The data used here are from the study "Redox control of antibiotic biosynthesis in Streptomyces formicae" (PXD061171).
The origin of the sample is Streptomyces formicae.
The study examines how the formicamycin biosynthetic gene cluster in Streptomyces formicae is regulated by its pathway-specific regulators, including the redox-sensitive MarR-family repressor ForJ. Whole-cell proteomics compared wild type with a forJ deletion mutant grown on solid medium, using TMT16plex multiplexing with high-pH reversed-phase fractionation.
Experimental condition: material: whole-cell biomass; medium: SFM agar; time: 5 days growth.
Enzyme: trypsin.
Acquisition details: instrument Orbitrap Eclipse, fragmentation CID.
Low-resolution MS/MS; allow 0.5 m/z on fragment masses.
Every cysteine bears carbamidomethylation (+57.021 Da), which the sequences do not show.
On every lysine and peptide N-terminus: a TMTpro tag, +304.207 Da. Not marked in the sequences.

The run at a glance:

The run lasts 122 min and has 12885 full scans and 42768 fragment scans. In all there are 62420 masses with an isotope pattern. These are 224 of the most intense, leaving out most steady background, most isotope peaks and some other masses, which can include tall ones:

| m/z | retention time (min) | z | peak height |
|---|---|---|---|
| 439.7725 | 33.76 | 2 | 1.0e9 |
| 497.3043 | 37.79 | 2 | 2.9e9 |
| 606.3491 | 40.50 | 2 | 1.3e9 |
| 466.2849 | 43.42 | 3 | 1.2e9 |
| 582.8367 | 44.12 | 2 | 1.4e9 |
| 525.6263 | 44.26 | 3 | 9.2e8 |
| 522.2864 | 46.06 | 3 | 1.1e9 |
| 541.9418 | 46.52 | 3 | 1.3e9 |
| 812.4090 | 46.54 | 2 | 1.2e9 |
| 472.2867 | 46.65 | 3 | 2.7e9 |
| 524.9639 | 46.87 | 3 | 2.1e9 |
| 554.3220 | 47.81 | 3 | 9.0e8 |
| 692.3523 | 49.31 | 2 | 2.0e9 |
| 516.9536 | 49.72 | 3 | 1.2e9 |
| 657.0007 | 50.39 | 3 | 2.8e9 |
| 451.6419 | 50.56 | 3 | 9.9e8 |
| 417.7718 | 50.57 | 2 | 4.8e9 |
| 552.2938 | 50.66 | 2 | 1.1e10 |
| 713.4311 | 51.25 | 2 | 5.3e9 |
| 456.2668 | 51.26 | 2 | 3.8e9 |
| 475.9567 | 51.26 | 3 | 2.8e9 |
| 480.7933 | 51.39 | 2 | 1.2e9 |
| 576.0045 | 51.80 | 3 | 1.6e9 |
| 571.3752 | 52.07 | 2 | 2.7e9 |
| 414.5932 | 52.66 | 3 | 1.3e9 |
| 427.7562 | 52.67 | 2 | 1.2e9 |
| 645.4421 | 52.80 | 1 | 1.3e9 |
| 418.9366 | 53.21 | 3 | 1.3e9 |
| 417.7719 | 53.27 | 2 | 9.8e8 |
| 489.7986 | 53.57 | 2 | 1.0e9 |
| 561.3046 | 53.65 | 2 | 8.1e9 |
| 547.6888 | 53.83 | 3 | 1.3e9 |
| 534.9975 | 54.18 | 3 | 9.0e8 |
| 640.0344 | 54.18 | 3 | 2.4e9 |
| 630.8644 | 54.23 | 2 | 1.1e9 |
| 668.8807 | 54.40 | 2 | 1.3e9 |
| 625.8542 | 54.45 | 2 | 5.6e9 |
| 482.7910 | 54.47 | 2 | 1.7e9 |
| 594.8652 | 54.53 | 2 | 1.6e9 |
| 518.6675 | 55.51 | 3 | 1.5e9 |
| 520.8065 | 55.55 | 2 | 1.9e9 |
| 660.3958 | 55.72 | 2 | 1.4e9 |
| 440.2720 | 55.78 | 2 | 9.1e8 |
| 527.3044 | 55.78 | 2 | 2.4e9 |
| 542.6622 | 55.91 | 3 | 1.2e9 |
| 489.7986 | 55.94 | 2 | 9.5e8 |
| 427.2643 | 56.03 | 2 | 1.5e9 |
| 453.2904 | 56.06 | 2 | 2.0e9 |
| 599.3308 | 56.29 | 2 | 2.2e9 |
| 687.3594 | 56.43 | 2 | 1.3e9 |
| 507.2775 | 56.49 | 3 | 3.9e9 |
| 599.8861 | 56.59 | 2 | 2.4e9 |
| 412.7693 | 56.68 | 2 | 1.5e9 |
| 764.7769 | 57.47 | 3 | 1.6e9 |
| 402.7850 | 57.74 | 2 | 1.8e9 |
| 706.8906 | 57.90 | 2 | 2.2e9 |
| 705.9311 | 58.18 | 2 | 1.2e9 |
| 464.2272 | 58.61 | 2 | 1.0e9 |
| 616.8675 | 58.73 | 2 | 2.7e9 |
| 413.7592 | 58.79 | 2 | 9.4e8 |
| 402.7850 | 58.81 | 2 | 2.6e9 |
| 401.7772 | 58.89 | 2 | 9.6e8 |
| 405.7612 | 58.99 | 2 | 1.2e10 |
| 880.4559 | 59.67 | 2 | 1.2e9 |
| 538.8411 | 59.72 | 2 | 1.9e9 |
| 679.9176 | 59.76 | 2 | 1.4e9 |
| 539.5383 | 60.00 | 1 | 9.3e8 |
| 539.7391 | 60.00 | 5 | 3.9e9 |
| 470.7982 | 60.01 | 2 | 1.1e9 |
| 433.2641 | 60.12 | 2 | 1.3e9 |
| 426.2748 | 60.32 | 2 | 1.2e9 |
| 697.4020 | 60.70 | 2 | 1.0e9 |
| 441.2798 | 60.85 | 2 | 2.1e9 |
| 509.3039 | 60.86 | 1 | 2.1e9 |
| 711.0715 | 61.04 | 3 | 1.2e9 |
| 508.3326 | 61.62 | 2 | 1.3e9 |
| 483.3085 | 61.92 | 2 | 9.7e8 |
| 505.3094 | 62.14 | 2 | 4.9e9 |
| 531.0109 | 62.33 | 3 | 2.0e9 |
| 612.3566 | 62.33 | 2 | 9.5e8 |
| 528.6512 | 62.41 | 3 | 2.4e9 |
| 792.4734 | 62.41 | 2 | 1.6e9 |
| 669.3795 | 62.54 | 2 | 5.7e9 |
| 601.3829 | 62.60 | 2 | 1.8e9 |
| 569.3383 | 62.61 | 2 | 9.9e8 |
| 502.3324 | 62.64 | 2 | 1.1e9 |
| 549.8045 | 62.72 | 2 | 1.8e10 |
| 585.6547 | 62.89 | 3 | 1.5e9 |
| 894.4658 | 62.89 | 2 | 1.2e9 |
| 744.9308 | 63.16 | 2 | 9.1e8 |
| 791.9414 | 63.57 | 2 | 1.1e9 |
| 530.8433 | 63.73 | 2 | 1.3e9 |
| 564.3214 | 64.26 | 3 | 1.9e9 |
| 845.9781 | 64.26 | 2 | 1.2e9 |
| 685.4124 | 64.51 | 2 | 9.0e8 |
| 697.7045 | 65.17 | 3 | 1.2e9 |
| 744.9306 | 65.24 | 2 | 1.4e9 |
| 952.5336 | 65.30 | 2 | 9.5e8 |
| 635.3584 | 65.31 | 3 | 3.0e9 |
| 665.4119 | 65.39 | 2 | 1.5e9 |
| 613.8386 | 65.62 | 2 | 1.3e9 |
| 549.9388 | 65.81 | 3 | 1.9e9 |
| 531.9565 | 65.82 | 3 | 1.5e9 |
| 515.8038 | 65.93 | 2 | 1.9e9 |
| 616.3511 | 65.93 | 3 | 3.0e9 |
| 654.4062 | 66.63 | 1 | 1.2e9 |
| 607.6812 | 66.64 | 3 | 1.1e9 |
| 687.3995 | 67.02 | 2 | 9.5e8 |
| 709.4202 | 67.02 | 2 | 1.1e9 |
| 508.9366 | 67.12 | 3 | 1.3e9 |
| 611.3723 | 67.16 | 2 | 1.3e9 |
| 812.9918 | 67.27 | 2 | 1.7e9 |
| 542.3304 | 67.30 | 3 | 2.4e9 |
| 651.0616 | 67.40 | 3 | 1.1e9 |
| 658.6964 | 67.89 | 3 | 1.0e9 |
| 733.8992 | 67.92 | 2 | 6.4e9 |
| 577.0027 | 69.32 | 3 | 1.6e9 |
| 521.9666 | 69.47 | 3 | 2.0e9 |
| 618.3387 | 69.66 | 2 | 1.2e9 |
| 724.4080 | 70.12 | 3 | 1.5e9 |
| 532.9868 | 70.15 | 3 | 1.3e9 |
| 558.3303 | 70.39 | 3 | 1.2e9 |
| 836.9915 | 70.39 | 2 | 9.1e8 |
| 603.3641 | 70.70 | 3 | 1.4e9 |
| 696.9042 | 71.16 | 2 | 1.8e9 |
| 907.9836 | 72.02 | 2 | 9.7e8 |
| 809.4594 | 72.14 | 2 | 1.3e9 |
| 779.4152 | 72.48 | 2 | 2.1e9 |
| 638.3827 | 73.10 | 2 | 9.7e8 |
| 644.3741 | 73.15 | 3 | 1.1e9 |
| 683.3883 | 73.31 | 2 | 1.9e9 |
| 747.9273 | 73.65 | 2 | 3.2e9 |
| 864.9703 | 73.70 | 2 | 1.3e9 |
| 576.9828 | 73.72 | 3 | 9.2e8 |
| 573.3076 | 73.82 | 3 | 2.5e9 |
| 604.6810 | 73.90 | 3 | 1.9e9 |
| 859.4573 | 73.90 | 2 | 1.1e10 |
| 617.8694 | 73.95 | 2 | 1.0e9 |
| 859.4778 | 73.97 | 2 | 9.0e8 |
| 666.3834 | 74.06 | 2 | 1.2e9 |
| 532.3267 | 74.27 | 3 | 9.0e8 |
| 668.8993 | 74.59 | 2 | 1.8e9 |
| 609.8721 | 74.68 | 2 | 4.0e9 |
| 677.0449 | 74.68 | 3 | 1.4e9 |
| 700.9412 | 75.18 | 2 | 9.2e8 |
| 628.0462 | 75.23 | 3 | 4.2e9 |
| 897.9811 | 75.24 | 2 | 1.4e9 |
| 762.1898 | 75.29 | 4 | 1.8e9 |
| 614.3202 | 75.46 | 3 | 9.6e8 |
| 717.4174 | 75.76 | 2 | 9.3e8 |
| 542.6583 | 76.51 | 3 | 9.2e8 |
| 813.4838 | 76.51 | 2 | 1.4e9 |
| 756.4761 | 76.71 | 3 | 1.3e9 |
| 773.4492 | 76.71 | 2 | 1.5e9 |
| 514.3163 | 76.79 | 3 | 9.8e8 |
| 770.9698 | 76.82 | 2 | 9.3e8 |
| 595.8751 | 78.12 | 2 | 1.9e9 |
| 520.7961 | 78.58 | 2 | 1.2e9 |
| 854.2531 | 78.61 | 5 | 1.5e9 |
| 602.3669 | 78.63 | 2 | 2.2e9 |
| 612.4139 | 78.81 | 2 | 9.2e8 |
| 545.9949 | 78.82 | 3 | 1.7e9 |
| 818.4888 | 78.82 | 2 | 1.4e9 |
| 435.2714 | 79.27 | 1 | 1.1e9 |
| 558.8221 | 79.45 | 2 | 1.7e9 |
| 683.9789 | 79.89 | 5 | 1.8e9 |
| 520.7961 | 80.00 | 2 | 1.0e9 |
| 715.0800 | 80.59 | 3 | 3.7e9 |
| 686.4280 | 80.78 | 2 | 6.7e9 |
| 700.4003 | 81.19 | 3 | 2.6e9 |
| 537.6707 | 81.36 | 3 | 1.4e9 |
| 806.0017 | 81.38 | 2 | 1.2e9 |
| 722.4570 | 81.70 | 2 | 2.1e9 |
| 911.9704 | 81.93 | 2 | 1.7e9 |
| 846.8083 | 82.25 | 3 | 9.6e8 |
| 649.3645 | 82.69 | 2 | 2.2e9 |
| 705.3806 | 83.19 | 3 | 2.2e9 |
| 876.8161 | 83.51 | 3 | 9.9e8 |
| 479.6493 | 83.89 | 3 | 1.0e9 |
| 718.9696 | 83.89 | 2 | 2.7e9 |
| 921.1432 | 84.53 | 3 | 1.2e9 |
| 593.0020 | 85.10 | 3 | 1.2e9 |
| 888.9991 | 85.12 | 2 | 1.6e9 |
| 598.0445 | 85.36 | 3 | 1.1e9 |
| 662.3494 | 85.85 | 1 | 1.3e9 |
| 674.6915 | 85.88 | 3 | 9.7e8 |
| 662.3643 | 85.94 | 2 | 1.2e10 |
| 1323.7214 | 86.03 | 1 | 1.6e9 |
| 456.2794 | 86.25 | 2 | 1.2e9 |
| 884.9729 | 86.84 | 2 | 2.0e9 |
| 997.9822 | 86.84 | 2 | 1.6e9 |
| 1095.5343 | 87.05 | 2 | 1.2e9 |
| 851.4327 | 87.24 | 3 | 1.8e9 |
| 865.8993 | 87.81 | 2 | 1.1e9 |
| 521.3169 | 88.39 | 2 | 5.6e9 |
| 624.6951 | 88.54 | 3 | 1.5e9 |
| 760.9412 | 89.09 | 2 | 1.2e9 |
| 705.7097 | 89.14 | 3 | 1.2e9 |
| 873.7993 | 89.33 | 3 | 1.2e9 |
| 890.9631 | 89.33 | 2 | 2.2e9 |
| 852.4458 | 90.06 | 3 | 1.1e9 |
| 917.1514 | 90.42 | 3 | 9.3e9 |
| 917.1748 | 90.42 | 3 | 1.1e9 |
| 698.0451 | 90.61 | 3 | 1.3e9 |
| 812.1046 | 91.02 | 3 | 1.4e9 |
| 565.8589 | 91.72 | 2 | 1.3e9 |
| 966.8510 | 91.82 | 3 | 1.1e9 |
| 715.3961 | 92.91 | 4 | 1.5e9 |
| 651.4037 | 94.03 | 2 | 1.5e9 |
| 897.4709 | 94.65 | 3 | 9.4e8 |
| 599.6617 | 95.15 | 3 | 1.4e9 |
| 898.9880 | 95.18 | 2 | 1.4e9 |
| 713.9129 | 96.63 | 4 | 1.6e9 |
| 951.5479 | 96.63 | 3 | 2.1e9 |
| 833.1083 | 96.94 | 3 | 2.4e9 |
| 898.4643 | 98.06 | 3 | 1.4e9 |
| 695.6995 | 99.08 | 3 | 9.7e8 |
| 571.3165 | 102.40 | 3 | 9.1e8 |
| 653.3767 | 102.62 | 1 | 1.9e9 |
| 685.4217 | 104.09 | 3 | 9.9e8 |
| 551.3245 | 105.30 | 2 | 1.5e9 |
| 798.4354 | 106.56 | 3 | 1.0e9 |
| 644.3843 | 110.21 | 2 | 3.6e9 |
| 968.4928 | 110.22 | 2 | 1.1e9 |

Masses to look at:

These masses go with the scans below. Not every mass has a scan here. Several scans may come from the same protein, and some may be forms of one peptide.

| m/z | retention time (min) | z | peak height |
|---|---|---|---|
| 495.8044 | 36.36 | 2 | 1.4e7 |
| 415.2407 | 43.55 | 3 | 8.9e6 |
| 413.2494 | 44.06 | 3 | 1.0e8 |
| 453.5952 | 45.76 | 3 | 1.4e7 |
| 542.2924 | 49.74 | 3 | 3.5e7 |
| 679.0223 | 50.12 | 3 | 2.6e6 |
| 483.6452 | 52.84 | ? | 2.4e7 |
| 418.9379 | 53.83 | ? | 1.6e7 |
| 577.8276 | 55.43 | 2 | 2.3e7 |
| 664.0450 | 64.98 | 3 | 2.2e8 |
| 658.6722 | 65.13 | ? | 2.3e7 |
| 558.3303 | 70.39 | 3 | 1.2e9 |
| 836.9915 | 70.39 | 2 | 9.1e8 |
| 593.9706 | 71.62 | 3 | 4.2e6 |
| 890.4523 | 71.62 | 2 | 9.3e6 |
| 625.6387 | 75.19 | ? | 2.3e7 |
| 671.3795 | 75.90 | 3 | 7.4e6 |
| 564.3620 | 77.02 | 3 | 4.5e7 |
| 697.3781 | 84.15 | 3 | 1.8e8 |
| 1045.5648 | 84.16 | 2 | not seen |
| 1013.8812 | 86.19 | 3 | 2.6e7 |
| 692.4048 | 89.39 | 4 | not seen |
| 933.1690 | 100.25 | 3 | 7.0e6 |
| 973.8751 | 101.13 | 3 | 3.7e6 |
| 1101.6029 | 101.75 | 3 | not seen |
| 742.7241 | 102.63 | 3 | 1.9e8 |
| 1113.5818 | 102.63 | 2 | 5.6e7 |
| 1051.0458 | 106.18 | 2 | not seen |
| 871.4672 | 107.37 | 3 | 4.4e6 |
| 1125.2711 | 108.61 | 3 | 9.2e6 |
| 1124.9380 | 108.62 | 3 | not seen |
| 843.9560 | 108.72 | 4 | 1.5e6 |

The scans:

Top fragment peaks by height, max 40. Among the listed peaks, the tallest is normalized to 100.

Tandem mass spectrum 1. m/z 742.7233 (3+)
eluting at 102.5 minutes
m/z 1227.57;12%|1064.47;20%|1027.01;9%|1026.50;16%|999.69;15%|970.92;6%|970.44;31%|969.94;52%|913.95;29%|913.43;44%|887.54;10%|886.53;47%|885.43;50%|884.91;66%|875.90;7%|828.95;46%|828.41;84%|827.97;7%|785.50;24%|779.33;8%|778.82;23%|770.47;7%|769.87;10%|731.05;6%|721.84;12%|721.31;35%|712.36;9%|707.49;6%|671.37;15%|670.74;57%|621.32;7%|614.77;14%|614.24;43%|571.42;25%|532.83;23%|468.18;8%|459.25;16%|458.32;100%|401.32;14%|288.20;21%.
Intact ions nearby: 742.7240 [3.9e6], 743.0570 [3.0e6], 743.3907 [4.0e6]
Putative peptide: DNSQGEEYLTDVLGILR, 0.99
Protein: Bifunctional protein GlmU (glmU, A0A291Q9N7)
Ions assigned:
288.20 → y2
401.32 → y3
458.32 → y4
459.25 → y4 iso1
468.18 → b6²⁺
532.83 → b7²⁺
571.42 → y5
614.24 → b8²⁺
621.32 → b3
670.74 → b9²⁺
712.36 → b10-H2O²⁺
721.31 → b10²⁺
769.87 → b11-H2O²⁺
778.82 → b11²⁺
785.50 → y7
828.41 → b12²⁺
875.90 → b13-H2O²⁺
884.91 → b13²⁺
913.43 → b14²⁺
969.94 → b15²⁺
999.69 → y9
1026.50 → b16²⁺
1064.47 → b7
1227.57 → b8

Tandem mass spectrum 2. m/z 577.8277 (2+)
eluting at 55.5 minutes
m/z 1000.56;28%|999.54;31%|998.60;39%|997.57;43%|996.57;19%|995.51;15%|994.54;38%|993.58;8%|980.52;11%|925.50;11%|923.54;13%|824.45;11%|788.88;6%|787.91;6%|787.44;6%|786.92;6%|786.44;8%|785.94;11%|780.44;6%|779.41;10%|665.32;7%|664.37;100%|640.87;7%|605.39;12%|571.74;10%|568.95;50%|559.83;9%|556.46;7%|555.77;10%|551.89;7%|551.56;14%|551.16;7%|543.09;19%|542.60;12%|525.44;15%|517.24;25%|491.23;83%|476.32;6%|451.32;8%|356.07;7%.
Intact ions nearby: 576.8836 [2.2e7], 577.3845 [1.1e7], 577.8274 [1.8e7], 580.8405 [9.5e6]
Putative peptide: ADLGYVGR, 0.99
Protein: Regulatory protein, MerR (KY5_5609, A0A291QGI4)
Ions assigned:
476.32 → y4-H2O
491.23 → b2
551.16 → y5
568.95 → precursor-H2O²⁺
664.37 → y6
665.32 → y6 iso1
779.41 → y7
780.44 → y7 iso1
824.45 → b5
923.54 → b6
980.52 → b7

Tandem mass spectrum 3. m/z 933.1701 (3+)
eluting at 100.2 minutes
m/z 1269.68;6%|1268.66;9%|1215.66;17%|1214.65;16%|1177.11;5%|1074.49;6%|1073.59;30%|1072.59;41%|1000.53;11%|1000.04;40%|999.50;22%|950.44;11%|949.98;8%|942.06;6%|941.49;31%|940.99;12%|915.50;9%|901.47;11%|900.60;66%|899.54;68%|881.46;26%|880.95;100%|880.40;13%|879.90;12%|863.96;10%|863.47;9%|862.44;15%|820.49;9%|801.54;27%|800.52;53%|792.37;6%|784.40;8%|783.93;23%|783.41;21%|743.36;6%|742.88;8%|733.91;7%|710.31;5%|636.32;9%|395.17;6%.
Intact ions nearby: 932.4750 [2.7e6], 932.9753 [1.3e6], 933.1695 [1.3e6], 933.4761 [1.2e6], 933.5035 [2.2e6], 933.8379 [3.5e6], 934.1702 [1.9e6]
Putative peptide: TETPEPLPVDTVDTVVPWALSAR, 0.90
Protein: Malonyl CoA-acyl carrier protein transacylase (KY5_7336, A0A291QLK1)
Ions assigned:
636.32 → b3
733.91 → b11-H2O²⁺
742.88 → b11²⁺
783.41 → y7-NH3 or b12-H2O²⁺
792.37 → b12²⁺
800.52 → y7
801.54 → y7 iso1
862.44 → b5
863.96 → y16²⁺
881.46 → y8-H2O
899.54 → y8
940.99 → b15-H2O²⁺
950.44 → b15²⁺
999.50 → b16²⁺
1072.59 → b7
1073.59 → b7 iso1
1177.11 → b19²⁺
1214.65 → y11
1268.66 → b9
1269.68 → b9 iso1

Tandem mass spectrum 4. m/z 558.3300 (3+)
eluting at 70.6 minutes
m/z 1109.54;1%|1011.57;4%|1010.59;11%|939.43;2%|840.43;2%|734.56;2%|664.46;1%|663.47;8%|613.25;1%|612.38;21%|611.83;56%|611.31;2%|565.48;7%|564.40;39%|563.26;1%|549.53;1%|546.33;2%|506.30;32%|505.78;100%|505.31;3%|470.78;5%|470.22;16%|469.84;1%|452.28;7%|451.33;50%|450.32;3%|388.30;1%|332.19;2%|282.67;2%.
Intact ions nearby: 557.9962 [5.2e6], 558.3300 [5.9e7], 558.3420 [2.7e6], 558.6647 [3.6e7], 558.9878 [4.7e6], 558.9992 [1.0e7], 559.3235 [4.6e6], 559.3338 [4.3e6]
Putative peptide: AEGYDVAVIK, 0.99
Protein: Putative protease (KY5_3968c, A0A291QBV5)
Ions assigned:
451.33 → y1
452.28 → y1 iso1
470.22 → b6²⁺
505.31 → b2
505.78 → b7²⁺
564.40 → y2
565.48 → y2 iso1
611.83 → b9²⁺
663.47 → y3
664.46 → y3 iso1
734.56 → y4
840.43 → b5
939.43 → b6
1010.59 → b7
1011.57 → b7 iso1
1109.54 → b8

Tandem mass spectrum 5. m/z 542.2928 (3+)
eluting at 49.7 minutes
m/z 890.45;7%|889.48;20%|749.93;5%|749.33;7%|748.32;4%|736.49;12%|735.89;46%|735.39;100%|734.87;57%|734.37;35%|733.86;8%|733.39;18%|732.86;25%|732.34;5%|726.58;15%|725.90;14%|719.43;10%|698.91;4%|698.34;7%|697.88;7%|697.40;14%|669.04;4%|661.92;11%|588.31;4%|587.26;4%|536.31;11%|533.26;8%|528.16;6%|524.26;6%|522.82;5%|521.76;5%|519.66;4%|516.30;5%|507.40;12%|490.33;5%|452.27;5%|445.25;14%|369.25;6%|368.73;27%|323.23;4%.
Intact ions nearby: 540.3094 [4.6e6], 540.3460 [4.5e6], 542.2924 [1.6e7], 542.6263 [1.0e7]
Putative peptide: no peptide assigned

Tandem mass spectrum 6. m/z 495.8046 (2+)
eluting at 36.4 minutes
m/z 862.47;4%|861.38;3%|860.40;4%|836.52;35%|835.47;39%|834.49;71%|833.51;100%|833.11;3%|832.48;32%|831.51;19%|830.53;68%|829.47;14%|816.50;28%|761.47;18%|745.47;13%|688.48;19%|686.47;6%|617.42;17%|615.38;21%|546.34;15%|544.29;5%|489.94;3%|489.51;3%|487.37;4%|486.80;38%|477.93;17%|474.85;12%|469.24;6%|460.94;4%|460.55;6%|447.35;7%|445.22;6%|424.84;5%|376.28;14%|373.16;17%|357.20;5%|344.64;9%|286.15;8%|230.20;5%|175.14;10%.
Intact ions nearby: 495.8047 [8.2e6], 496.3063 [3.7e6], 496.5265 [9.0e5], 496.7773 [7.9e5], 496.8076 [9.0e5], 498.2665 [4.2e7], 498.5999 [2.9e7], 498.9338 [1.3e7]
Putative peptide: AAVAAGAR, 0.99
Protein: Probable cell division protein WhiA (whiA, A0A291Q574)
Ions assigned:
175.14 → y1
286.15 → y3-NH3
357.20 → y4-NH3
376.28 → b1
445.22 → y5
447.35 → b2
486.80 → precursor-H2O²⁺
544.29 → y6
546.34 → b3
615.38 → y7
617.42 → b4
688.48 → b5
745.47 → b6
816.50 → b7

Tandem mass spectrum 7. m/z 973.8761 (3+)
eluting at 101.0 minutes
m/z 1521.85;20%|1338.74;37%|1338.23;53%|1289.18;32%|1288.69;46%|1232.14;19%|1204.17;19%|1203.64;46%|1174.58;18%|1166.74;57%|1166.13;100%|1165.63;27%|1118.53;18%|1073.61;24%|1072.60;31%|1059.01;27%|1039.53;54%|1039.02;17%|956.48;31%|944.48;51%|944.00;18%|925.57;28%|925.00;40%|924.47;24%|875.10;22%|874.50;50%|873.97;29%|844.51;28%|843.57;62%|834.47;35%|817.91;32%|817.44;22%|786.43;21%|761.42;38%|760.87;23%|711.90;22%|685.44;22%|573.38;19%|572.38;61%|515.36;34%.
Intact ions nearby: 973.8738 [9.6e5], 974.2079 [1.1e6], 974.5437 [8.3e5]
Putative peptide: SVVDEPGFGTGAVLITGATGTLGGLVAR, 0.90
Protein: Malonyl CoA-acyl carrier protein transacylase (KY5_7336, A0A291QLK1)
Ions assigned:
515.36 → y5
572.38 → y6
573.38 → y6 iso1
685.44 → y7
760.87 → b13²⁺
786.43 → y8
817.91 → b14²⁺
834.47 → b5
843.57 → y9
844.51 → y9 iso1
873.97 → b15²⁺
925.00 → b16²⁺
944.00 → b17-H2O²⁺
944.48 → y10
1039.53 → b19²⁺
1072.60 → y12
1073.61 → y12 iso1
1118.53 → b21²⁺ or b8-NH3
1165.63 → y25²⁺ or b22-H2O²⁺
1174.58 → b9-H2O or b22²⁺
1203.64 → b23²⁺
1232.14 → b24²⁺
1288.69 → b25²⁺
1338.23 → b26²⁺

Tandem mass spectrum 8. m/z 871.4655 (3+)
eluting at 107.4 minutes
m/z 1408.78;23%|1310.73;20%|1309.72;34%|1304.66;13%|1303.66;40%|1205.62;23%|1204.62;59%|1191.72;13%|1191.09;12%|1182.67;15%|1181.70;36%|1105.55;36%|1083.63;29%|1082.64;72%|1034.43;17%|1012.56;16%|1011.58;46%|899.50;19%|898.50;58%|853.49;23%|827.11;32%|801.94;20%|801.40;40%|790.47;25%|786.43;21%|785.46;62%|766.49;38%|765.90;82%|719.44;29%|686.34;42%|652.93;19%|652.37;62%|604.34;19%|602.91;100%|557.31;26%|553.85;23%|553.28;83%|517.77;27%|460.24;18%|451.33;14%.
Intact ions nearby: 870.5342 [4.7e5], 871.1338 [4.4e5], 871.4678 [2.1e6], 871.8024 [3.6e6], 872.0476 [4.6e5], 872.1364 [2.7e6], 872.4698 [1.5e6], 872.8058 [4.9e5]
Putative peptide: EVADAEDAVVQVALLVESHTGR, 0.99
Protein: histidinol-phosphate transaminase (KY5_0513, A0A291Q1B5)
Ions assigned:
460.24 → b6²⁺
517.77 → b7²⁺
557.31 → y5
604.34 → b3
652.37 → b10²⁺
686.34 → y6
719.44 → b4
765.90 → b12²⁺
785.46 → y7
786.43 → y7 iso1
790.47 → b5
801.40 → b13²⁺
898.50 → y8
899.50 → y8 iso1
1011.58 → y9
1012.56 → y9 iso1
1034.43 → b7
1082.64 → y10
1083.63 → y10 iso1
1105.55 → b8
1181.70 → y11
1182.67 → y11 iso1
1191.09 → b20²⁺
1204.62 → b9
1205.62 → b9 iso1
1303.66 → b10
1304.66 → b10 iso1
1309.72 → y12
1310.73 → y12 iso1
1408.78 → y13

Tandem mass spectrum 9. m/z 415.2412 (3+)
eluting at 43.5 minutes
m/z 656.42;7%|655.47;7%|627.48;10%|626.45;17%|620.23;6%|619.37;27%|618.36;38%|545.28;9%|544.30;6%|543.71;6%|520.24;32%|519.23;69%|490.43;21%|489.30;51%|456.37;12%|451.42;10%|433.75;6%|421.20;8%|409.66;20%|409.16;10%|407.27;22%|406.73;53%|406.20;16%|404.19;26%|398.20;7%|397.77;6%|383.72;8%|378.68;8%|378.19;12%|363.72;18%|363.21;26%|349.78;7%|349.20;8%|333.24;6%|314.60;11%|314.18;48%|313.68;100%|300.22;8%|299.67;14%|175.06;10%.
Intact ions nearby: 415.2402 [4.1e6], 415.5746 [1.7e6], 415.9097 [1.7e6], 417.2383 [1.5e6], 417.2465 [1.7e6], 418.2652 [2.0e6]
Putative peptide: LAHVDASAR, 0.98
Protein: Regulatory protein, MerR (KY5_5609, A0A291QGI4)
Ions assigned:
175.06 → y1
313.68 → b3²⁺
333.24 → y3
363.21 → b4²⁺
378.19 → y7²⁺
404.19 → y4
421.20 → b5²⁺
456.37 → b6²⁺
489.30 → b2
490.43 → b2 iso1
519.23 → y5
520.24 → y5 iso1
618.36 → y6
626.45 → b3

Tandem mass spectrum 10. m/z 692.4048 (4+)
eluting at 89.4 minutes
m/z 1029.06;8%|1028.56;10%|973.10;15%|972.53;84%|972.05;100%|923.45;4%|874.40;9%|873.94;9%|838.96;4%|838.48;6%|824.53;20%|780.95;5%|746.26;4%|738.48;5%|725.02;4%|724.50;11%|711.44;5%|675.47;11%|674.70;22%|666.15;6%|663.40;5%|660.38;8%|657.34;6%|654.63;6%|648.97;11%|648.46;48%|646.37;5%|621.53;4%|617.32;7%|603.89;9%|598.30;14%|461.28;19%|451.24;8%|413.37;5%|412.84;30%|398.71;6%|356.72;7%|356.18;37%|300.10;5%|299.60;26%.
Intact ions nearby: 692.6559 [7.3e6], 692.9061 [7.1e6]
Putative peptide: GVHLLPVADLVGLKEPDETR, 0.99
Protein: Nucleotidyltransferase (KY5_1665c, A0A291Q5B7)
Ions assigned:
299.60 → b3²⁺
356.18 → b4²⁺
412.84 → b5²⁺
461.28 → b2
598.30 → b3
603.89 → b9²⁺
617.32 → y5
646.37 → y8²⁺
648.46 → y15³⁺
660.38 → b10²⁺
674.70 → b14³⁺ or y9²⁺
711.44 → b4
724.50 → y10²⁺
738.48 → b12²⁺
746.26 → y6
780.95 → y11²⁺
824.53 → b5
838.48 → y12²⁺
873.94 → y13²⁺
923.45 → y14²⁺
972.05 → y15²⁺
1028.56 → y16²⁺

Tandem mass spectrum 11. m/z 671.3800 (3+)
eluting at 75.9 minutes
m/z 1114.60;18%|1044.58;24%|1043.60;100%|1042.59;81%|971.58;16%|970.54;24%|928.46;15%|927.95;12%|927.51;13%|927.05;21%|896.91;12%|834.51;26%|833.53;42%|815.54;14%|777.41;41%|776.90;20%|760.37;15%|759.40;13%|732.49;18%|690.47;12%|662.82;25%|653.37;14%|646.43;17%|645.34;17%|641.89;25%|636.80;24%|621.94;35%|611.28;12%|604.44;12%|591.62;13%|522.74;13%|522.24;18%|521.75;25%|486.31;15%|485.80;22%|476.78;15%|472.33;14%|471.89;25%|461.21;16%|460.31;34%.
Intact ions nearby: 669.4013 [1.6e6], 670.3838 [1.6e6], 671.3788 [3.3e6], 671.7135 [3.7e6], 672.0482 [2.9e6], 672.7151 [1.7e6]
Putative peptide: LSVQTHPWLADSVVR, 0.99
Protein: Malonyl CoA-acyl carrier protein transacylase (KY5_7336, A0A291QLK1)
Ions assigned:
460.31 → y4
485.80 → b6²⁺
521.75 → y9²⁺
604.44 → b3
732.49 → b4
759.40 → y7
777.41 → b11²⁺
815.54 → b5-H2O
833.53 → b5
834.51 → b5 iso1
927.51 → y8-H2O
928.46 → y8-NH3
970.54 → b6
971.58 → b6 iso1
1042.59 → y9

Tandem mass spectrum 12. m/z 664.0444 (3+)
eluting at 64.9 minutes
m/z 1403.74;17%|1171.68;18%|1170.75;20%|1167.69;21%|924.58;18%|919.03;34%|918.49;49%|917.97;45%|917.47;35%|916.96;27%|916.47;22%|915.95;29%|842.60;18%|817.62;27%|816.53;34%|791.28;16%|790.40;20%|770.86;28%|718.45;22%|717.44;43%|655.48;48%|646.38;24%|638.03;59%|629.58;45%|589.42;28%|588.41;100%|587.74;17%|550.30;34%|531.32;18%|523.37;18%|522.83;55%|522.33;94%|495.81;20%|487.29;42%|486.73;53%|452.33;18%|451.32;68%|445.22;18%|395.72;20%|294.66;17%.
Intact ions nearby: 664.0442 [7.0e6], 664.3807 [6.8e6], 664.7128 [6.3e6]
Putative peptide: DGANGAVTAIVEHK, 0.90
Protein: Bifunctional protein GlmU (glmU, A0A291Q9N7)
Ions assigned:
294.66 → y2²⁺
445.22 → b7²⁺
451.32 → y1
452.33 → y1 iso1
486.73 → b8-H2O²⁺
495.81 → b8²⁺
522.33 → b9-H2O²⁺
531.32 → b9²⁺
587.74 → b10²⁺
588.41 → y2
589.42 → y2 iso1
717.44 → y3
718.45 → y3 iso1
770.86 → b13²⁺
790.40 → b6
816.53 → y4

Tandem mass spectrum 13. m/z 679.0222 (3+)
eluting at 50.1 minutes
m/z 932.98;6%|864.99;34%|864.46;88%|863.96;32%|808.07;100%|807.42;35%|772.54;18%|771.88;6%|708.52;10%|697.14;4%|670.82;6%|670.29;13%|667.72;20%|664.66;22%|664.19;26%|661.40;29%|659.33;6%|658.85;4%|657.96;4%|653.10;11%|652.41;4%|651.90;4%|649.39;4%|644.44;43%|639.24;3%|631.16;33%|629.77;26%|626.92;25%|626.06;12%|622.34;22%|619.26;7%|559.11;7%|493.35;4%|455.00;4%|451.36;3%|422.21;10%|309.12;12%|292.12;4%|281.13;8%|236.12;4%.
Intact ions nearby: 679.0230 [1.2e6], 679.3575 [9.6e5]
Putative peptide: not identified

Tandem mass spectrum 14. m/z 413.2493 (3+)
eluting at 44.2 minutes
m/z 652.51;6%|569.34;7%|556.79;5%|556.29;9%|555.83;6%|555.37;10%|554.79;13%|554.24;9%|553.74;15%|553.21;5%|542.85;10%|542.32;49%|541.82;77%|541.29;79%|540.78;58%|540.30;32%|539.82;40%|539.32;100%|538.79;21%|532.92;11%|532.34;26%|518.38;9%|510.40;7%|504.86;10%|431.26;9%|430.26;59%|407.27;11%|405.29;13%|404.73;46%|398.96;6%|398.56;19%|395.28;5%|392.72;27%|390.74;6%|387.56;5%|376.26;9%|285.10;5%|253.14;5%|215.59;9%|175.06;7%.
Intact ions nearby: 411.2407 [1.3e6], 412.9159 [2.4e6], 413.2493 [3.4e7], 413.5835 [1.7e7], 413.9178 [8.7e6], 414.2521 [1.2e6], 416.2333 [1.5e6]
Putative peptide: AYLRPGTR, 0.98
Protein: Bifunctional protein GlmU (glmU, A0A291Q9N7)
Ions assigned:
175.06 → y1
215.59 → y4²⁺
376.26 → b1
404.73 → b4²⁺
407.27 → precursor-H2O³⁺
430.26 → y4
431.26 → y4 iso1
532.34 → b7²⁺
539.32 → b2
569.34 → y5-NH3
652.51 → b3

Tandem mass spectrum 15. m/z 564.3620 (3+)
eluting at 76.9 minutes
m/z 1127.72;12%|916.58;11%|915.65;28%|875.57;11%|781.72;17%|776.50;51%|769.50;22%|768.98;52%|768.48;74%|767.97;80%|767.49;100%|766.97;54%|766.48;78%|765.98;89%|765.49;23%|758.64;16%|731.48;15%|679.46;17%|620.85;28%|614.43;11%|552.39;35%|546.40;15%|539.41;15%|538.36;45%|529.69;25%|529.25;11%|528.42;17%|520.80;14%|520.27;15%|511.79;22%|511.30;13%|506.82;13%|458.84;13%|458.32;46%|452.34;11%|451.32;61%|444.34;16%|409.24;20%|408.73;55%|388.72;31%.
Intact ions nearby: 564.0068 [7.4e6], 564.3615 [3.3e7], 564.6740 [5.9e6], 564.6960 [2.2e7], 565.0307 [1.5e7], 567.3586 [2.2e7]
Putative peptide: RLLEVPDLK, 0.99
Protein: cysteine desulfurase (KY5_1842c, A0A291Q4Z5)
Ions assigned:
388.72 → y4²⁺
408.73 → b4²⁺
451.32 → y1
452.34 → y1 iso1
458.32 → b5²⁺
506.82 → b6²⁺
546.40 → a2 or y2-H2O
620.85 → b8²⁺
679.46 → y3
776.50 → y4
875.57 → y5
915.65 → b5
916.58 → b5 iso1
1127.72 → b7

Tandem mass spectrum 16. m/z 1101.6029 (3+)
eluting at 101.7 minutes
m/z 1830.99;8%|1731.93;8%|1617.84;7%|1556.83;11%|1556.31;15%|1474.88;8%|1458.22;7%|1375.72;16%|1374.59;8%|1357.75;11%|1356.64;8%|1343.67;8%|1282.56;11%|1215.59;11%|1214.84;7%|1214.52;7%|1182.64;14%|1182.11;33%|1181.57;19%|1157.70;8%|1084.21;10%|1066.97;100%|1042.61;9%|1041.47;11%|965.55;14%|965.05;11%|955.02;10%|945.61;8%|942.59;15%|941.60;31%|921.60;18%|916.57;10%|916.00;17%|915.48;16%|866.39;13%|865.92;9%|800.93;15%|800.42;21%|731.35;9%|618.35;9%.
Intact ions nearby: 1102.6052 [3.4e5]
Putative peptide: IGLDELGGSVDGTVIVVCGDTPLLTGATLR, 0.90
Protein: Bifunctional protein GlmU (glmU, A0A291Q9N7)
Ions assigned:
618.35 → y6
731.35 → y7
866.39 → b15²⁺
916.00 → b16²⁺
941.60 → y9
942.59 → y9 iso1
945.61 → b6
965.05 → b17²⁺
1041.47 → b8-H2O
1157.70 → y11
1181.57 → b21²⁺
1214.84 → y12
1343.67 → b24²⁺ or b11-NH3
1356.64 → y13-H2O
1357.75 → y13-NH3
1374.59 → y13
1458.22 → b27²⁺
1617.84 → b14

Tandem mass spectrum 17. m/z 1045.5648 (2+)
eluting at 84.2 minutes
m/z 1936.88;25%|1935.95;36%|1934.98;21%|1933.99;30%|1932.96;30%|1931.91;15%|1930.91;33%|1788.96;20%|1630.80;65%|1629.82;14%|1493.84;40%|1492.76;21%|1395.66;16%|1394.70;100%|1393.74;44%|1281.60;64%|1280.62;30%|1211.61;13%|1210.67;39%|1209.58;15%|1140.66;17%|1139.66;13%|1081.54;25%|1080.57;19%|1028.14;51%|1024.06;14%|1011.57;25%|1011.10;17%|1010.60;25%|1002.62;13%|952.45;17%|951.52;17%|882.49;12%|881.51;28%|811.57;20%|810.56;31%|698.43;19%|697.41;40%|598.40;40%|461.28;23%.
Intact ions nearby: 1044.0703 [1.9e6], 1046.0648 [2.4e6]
Putative peptide: GVHVLAEEATALYEGAR, 0.99
Protein: cysteine desulfurase (KY5_1842c, A0A291Q4Z5)
Ions assigned:
461.28 → b2
598.40 → b3
697.41 → b4
698.43 → b4 iso1
810.56 → b5
811.57 → b5 iso1
881.51 → b6
882.49 → b6 iso1
951.52 → y9
1010.60 → b7
1080.57 → y10
1139.66 → b8
1209.58 → y11
1210.67 → b9
1211.61 → b9 iso1
1280.62 → y12
1393.74 → y13
1492.76 → y14
1629.82 → y15

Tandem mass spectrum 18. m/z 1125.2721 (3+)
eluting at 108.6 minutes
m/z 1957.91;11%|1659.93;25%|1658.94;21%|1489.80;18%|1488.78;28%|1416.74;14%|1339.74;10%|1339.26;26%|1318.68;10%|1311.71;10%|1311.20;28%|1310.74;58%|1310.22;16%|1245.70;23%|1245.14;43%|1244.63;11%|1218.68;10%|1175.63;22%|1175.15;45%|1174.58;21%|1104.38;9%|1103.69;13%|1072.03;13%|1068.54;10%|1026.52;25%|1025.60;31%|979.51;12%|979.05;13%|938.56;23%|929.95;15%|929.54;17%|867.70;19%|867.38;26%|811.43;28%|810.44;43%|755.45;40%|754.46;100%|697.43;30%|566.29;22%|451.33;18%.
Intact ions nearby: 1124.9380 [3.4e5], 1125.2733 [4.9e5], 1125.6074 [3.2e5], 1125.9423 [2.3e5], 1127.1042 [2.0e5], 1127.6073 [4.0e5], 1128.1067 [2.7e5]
Putative peptide: FEAGTPPVSQAVGLGAAVDYLSAIGMDK selected as M+1, 0.90
Protein: cysteine desulfurase (KY5_1842c, A0A291Q4Z5)
Ions assigned:
451.33 → y1
566.29 → y2
697.43 → y3
754.46 → y4
755.45 → y4 iso1
810.44 → b5
811.43 → b5 iso1
867.38 → y5
929.54 → b17²⁺
938.56 → y6
979.05 → b18²⁺
1025.60 → y7
1026.52 → y7 iso1
1103.69 → b8
1174.58 → b21²⁺
1245.14 → b23-H2O²⁺
1310.22 → b24²⁺
1318.68 → b10
1416.74 → y10
1488.78 → b12
1489.80 → b12 iso1
1658.94 → b14
1659.93 → b14 iso1

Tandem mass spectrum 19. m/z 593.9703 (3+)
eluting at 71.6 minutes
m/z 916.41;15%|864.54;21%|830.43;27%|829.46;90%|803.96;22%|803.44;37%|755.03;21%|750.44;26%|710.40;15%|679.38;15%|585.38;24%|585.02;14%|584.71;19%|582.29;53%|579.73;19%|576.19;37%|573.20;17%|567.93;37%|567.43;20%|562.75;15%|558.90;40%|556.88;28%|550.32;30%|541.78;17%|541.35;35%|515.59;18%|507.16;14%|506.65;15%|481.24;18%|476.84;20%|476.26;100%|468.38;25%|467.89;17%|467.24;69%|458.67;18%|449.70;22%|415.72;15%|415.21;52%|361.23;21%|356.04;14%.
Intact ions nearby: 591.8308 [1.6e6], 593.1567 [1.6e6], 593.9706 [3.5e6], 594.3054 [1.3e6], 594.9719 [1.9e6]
Putative peptide: YPGGANSPEELWR, 0.99
Protein: Malonyl CoA-acyl carrier protein transacylase (KY5_7336, A0A291QLK1)
Ions assigned:
361.23 → y2
415.21 → y6²⁺
458.67 → y7²⁺
467.24 → b7-H2O²⁺
476.26 → b7²⁺
579.73 → y10²⁺
585.38 → y4-H2O
679.38 → b4
710.40 → b11²⁺
750.44 → b5
803.44 → b12²⁺
829.46 → y6
830.43 → y6 iso1
864.54 → b6
916.41 → y7

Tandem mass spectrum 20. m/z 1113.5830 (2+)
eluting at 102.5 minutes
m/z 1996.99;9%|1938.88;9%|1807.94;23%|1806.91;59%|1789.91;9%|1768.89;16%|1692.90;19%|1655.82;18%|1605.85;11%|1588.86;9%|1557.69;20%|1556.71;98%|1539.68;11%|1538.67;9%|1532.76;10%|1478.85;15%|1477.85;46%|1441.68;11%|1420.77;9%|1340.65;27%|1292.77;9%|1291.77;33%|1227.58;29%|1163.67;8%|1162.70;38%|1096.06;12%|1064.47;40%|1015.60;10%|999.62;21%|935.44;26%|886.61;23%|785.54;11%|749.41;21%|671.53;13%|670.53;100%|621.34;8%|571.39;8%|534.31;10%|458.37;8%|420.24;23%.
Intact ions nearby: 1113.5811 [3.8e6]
The same neutral mass as scan 1, at another charge and at about the same time. Recurring here: that scan's b3, b7, b8, y4, y5, y7 and y9.
Putative peptide: DNSQGEEYLTDVLGILR, 0.99
Protein: Bifunctional protein GlmU (glmU, A0A291Q9N7)
Ions assigned:
420.24 → b1
458.37 → y4
534.31 → b2
571.39 → y5
621.34 → b3
670.53 → y6
671.53 → y6 iso1
749.41 → b4
785.54 → y7
886.61 → y8
935.44 → b6
999.62 → y9
1064.47 → b7
1162.70 → y10
1163.67 → y10 iso1
1227.58 → b8
1291.77 → y11
1292.77 → y11 iso1
1340.65 → b9
1420.77 → y12
1441.68 → b10
1477.85 → y13
1478.85 → y13 iso1
1538.67 → b11-H2O
1539.68 → b11-NH3
1556.71 → b11
1557.69 → b11 iso1
1588.86 → y14-NH3
1605.85 → y14
1655.82 → b12
1692.90 → y15
1768.89 → b13
1789.91 → y16-NH3
1806.91 → y16
1938.88 → b15

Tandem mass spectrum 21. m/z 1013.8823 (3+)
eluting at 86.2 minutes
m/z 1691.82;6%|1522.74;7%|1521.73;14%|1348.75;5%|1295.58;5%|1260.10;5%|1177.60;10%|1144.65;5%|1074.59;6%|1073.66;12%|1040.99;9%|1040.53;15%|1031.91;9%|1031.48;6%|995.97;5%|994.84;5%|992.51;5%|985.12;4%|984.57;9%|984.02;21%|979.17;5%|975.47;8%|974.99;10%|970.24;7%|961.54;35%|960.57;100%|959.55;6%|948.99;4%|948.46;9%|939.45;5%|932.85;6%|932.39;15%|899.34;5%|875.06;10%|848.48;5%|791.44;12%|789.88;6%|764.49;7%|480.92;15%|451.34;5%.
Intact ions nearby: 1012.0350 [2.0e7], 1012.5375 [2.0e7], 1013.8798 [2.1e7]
Putative peptide: DSGGGLGGSGQSGSIGLGFAIPVNQAK, 0.90
Protein: Putative protease (KY5_3968c, A0A291QBV5)
Ions assigned:
451.34 → y1
480.92 → y6²⁺
764.49 → y4
789.88 → b16²⁺
791.44 → b6
848.48 → b7
875.06 → b18²⁺
932.39 → y16²⁺
939.45 → b19-H2O²⁺
948.46 → b19²⁺
960.57 → y6
961.54 → y6 iso1
974.99 → b20-H2O²⁺
984.02 → b20²⁺
992.51 → b9
1031.91 → b21-H2O²⁺ or b21-NH3²⁺
1040.53 → b21²⁺
1073.66 → y7
1074.59 → y7 iso1
1144.65 → y8
1177.60 → b11
1260.10 → b25²⁺
1348.75 → y10
1521.73 → b15
1522.74 → b15 iso1
1691.82 → b17

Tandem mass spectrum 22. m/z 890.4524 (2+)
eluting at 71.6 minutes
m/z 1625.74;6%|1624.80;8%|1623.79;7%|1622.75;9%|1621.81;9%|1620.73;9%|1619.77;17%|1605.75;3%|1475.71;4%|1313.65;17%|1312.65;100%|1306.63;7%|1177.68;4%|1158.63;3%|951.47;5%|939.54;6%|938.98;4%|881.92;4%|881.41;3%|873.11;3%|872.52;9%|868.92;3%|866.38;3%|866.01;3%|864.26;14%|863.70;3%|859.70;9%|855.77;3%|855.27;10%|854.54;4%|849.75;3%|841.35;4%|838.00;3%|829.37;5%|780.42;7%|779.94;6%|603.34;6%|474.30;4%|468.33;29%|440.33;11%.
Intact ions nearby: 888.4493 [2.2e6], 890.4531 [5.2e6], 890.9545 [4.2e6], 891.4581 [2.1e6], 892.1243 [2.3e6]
Putative peptide: YPGGANSPEELWR, 0.99
Protein: Malonyl CoA-acyl carrier protein transacylase (KY5_7336, A0A291QLK1)
Ions assigned:
440.33 → a1
468.33 → b1
474.30 → y3
603.34 → y4
829.37 → y6
881.41 → precursor-H2O²⁺
951.47 → b7
1158.63 → y10
1177.68 → b9
1306.63 → b10
1312.65 → y12
1313.65 → y12 iso1
1605.75 → b12

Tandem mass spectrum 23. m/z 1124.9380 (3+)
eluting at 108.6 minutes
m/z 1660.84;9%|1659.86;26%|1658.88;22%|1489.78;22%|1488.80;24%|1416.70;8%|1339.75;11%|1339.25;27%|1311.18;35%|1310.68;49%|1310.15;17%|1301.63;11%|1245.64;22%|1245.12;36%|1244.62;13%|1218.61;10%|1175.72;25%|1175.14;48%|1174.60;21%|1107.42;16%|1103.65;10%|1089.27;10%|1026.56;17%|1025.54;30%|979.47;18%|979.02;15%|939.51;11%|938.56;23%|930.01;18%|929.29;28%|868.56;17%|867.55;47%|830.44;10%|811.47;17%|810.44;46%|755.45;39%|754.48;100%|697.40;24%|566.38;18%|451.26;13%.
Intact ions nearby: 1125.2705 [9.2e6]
Putative peptide: FEAGTPPVSQAVGLGAAVDYLSAIGMDK, 0.90
Protein: cysteine desulfurase (KY5_1842c, A0A291Q4Z5)
Ions assigned:
451.26 → y1
566.38 → y2
697.40 → y3
754.48 → y4
755.45 → y4 iso1
810.44 → b5
811.47 → b5 iso1
830.44 → b14²⁺
867.55 → y5
868.56 → y5 iso1
938.56 → y6
939.51 → y6 iso1
979.47 → b18²⁺
1025.54 → y7
1026.56 → y7 iso1
1103.65 → b8
1174.60 → b21²⁺
1218.61 → b22²⁺
1245.12 → b23-H2O²⁺
1301.63 → y9 or b10-NH3
1310.68 → b24²⁺
1416.70 → y10
1488.80 → b12
1489.78 → b12 iso1
1658.88 → b14
1659.86 → b14 iso1

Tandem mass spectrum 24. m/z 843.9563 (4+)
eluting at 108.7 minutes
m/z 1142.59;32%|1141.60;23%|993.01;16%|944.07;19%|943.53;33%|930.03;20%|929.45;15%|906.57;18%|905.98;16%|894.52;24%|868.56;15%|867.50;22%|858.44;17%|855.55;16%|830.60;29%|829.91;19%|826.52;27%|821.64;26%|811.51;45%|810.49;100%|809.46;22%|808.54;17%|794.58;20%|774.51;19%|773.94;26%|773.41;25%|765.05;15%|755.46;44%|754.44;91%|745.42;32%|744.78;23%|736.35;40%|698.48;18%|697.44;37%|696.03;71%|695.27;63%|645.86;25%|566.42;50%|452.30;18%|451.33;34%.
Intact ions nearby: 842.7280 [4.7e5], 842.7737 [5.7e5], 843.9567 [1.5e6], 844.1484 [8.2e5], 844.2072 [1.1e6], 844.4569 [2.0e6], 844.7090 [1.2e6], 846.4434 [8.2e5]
The same neutral mass as scan 23, in a different charge state and at about the same time. Recurring here: that scan's b5, y1, y2, y3, y4 and y5.
Putative peptide: FEAGTPPVSQAVGLGAAVDYLSAIGMDK, 0.90
Protein: cysteine desulfurase (KY5_1842c, A0A291Q4Z5)
Ions assigned:
451.33 → y1
566.42 → y2
697.44 → y3
698.48 → y3 iso1
754.44 → y4
755.46 → y4 iso1
810.49 → b5
811.51 → b5 iso1
858.44 → b15²⁺ or y14²⁺
867.50 → y5
868.56 → y5 iso1
929.45 → b17²⁺
993.01 → y17²⁺

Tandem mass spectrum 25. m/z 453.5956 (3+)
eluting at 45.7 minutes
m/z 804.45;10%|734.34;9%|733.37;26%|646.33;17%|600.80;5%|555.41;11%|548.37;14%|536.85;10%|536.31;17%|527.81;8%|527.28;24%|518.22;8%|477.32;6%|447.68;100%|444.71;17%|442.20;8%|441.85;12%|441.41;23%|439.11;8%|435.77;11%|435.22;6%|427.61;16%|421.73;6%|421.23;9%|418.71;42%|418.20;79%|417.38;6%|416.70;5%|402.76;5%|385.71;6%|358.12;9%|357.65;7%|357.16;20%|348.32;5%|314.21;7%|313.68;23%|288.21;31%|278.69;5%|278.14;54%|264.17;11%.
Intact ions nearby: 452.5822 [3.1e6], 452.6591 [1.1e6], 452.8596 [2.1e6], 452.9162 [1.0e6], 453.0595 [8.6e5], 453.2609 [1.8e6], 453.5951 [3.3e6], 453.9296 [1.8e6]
Putative peptide: LHASGATELR, 0.99
Protein: Malonyl CoA-acyl carrier protein transacylase (KY5_7336, A0A291QLK1)
Ions assigned:
278.14 → b2²⁺
288.21 → y2
313.68 → b3²⁺
357.16 → b4²⁺
385.71 → b5²⁺
402.76 → y8²⁺
417.38 → y3
418.20 → b1
421.23 → b6²⁺
447.68 → precursor-H2O³⁺
518.22 → y4
527.28 → b8-H2O²⁺ or a2
536.31 → b8²⁺
555.41 → b2
646.33 → y6
733.37 → y7
734.34 → y7 iso1
804.45 → y8

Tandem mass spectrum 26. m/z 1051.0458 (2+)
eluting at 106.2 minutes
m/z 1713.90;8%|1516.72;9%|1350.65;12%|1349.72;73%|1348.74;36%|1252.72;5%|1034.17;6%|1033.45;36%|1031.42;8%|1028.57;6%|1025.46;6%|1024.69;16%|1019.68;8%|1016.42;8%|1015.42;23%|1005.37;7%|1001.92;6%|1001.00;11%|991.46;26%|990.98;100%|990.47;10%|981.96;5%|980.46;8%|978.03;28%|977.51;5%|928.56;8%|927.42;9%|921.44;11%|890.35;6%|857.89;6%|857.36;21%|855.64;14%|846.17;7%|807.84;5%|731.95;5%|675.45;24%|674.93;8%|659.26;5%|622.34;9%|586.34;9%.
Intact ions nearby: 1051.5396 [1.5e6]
Putative peptide: unknown

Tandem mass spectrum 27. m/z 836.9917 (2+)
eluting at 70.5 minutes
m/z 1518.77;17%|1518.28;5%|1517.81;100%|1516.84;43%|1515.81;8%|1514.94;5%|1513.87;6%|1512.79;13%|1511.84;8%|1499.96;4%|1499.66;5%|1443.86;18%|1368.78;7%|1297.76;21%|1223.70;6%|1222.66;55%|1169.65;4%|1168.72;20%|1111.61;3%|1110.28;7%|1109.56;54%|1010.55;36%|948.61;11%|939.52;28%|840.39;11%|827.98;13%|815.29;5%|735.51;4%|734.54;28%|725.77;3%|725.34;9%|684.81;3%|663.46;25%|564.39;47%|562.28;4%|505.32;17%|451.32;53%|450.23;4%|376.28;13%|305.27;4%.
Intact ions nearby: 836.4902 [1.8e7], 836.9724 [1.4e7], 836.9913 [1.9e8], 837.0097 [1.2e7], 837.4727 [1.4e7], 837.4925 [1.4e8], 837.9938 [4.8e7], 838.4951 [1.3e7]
The same neutral mass as scan 4, at another charge and at about the same time. Recurring here: that scan's b5, b6, b7, b8, y1, y2, y3 and y4.
Putative peptide: AEGYDVAVIK, 0.99
Protein: Putative protease (KY5_3968c, A0A291QBV5)
Ions assigned:
376.28 → b1
451.32 → y1
505.32 → b2
562.28 → b3
564.39 → y2
663.46 → y3
725.34 → b4
734.54 → y4
735.51 → y4 iso1
827.98 → precursor-H2O²⁺
840.39 → b5
939.52 → b6
948.61 → y6
1010.55 → b7
1109.56 → b8
1111.61 → y7
1168.72 → y8
1169.65 → y8 iso1
1222.66 → b9
1223.70 → b9 iso1
1297.76 → y9

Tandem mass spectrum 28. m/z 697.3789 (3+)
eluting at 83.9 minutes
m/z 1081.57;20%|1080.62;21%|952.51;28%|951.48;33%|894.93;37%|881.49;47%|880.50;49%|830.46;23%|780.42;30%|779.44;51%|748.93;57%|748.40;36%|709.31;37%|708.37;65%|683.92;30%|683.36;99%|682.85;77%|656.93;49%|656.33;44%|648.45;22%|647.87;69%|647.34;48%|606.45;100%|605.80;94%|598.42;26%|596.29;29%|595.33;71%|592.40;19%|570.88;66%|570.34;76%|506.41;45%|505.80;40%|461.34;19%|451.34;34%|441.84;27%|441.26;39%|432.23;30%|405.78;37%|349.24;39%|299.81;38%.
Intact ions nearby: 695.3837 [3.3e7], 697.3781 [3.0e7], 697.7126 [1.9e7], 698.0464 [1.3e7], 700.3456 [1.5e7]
Same neutral mass as scan 17, at another charge and at about the same time. The peaks in common include scan 17's b2, b3, y9 and y10.
Putative peptide: GVHVLAEEATALYEGAR, 0.99
Protein: cysteine desulfurase (KY5_1842c, A0A291Q4Z5)
Ions assigned:
299.81 → b3²⁺
349.24 → b4²⁺
405.78 → b5²⁺
432.23 → y4
461.34 → b2
505.80 → b7²⁺
570.34 → b8²⁺ or a3
595.33 → y5
596.29 → y5 iso1
598.42 → b3
656.33 → b10²⁺
708.37 → y6
709.31 → y6 iso1
748.93 → b12²⁺
779.44 → y7
780.42 → y7 iso1
880.50 → y8
894.93 → b14²⁺
951.48 → y9
1080.62 → y10

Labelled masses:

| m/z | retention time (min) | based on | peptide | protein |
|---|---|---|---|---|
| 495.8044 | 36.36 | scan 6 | AAVAAGAR | whiA |
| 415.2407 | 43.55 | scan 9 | LAHVDASAR | Regulatory protein, MerR (A0A291QGI4) |
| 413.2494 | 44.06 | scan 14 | AYLRPGTR | glmU |
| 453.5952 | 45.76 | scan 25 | LHASGATELR | Malonyl CoA-acyl carrier protein transacylase (A0A291QLK1) |
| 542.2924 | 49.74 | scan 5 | unassigned | - |
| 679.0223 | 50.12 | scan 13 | unassigned | - |
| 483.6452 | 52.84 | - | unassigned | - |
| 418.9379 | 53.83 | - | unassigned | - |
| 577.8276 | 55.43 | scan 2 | ADLGYVGR | Regulatory protein, MerR (A0A291QGI4) |
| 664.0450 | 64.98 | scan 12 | DGANGAVTAIVEHK | glmU |
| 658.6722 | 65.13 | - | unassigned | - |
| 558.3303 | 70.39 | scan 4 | AEGYDVAVIK | Putative protease (A0A291QBV5) |
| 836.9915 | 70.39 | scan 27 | AEGYDVAVIK | Putative protease (A0A291QBV5) |
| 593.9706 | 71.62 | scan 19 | YPGGANSPEELWR | Malonyl CoA-acyl carrier protein transacylase (A0A291QLK1) |
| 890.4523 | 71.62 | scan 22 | YPGGANSPEELWR | Malonyl CoA-acyl carrier protein transacylase (A0A291QLK1) |
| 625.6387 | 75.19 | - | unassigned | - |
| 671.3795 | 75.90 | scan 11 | LSVQTHPWLADSVVR | Malonyl CoA-acyl carrier protein transacylase (A0A291QLK1) |
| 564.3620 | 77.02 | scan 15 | RLLEVPDLK | cysteine desulfurase (A0A291Q4Z5) |
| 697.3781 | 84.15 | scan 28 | GVHVLAEEATALYEGAR | cysteine desulfurase (A0A291Q4Z5) |
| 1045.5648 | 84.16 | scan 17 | GVHVLAEEATALYEGAR | cysteine desulfurase (A0A291Q4Z5) |
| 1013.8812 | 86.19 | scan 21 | DSGGGLGGSGQSGSIGLGFAIPVNQAK | Putative protease (A0A291QBV5) |
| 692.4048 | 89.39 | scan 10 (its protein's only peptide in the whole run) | GVHLLPVADLVGLKEPDETR | Nucleotidyltransferase (A0A291Q5B7) (rests on one peptide) |
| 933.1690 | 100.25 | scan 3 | TETPEPLPVDTVDTVVPWALSAR | Malonyl CoA-acyl carrier protein transacylase (A0A291QLK1) |
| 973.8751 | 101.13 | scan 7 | SVVDEPGFGTGAVLITGATGTLGGLVAR | Malonyl CoA-acyl carrier protein transacylase (A0A291QLK1) |
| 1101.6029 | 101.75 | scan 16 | IGLDELGGSVDGTVIVVCGDTPLLTGATLR | glmU |
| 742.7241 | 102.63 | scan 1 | DNSQGEEYLTDVLGILR | glmU |
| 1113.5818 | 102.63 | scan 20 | DNSQGEEYLTDVLGILR | glmU |
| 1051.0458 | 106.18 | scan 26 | unassigned | - |
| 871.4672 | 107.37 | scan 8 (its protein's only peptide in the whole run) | EVADAEDAVVQVALLVESHTGR | histidinol-phosphate transaminase (A0A291Q1B5) (rests on one peptide) |
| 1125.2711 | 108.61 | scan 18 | FEAGTPPVSQAVGLGAAVDYLSAIGMDK selected as M+1 | cysteine desulfurase (A0A291Q4Z5) |
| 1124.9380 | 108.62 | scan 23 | FEAGTPPVSQAVGLGAAVDYLSAIGMDK | cysteine desulfurase (A0A291Q4Z5) |
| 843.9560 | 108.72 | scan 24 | FEAGTPPVSQAVGLGAAVDYLSAIGMDK | cysteine desulfurase (A0A291Q4Z5) |

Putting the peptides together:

- Scans 1, 12, 14, 16 and 20: 4 peptides of Bifunctional protein GlmU (glmU, A0A291Q9N7). These scans cover residues 72-101, 133-146, 180-196 and 319-326 of its 463 residues.
- Scans 2 and 9: 2 peptides of Regulatory protein, MerR (KY5_5609, A0A291QGI4). These scans cover residues 161-168 and 196-204 of its 219 residues.
- Scans 3, 7, 11, 19, 22 and 25: 5 peptides of Malonyl CoA-acyl carrier protein transacylase (KY5_7336, A0A291QLK1). These scans cover residues 2648-2657, 4568-4595, 5383-5405, 5861-5875 and 6669-6681 of its 8220 residues.
- Scans 4, 21 and 27: 2 peptides of Putative protease (KY5_3968c, A0A291QBV5). These scans cover residues 260-269 and 369-395 of its 507 residues.
- Scans 15, 17, 18, 23, 24 and 28: 3 peptides of cysteine desulfurase (KY5_1842c, A0A291Q4Z5). These scans cover residues 63-79, 283-310 and 325-333 of its 418 residues.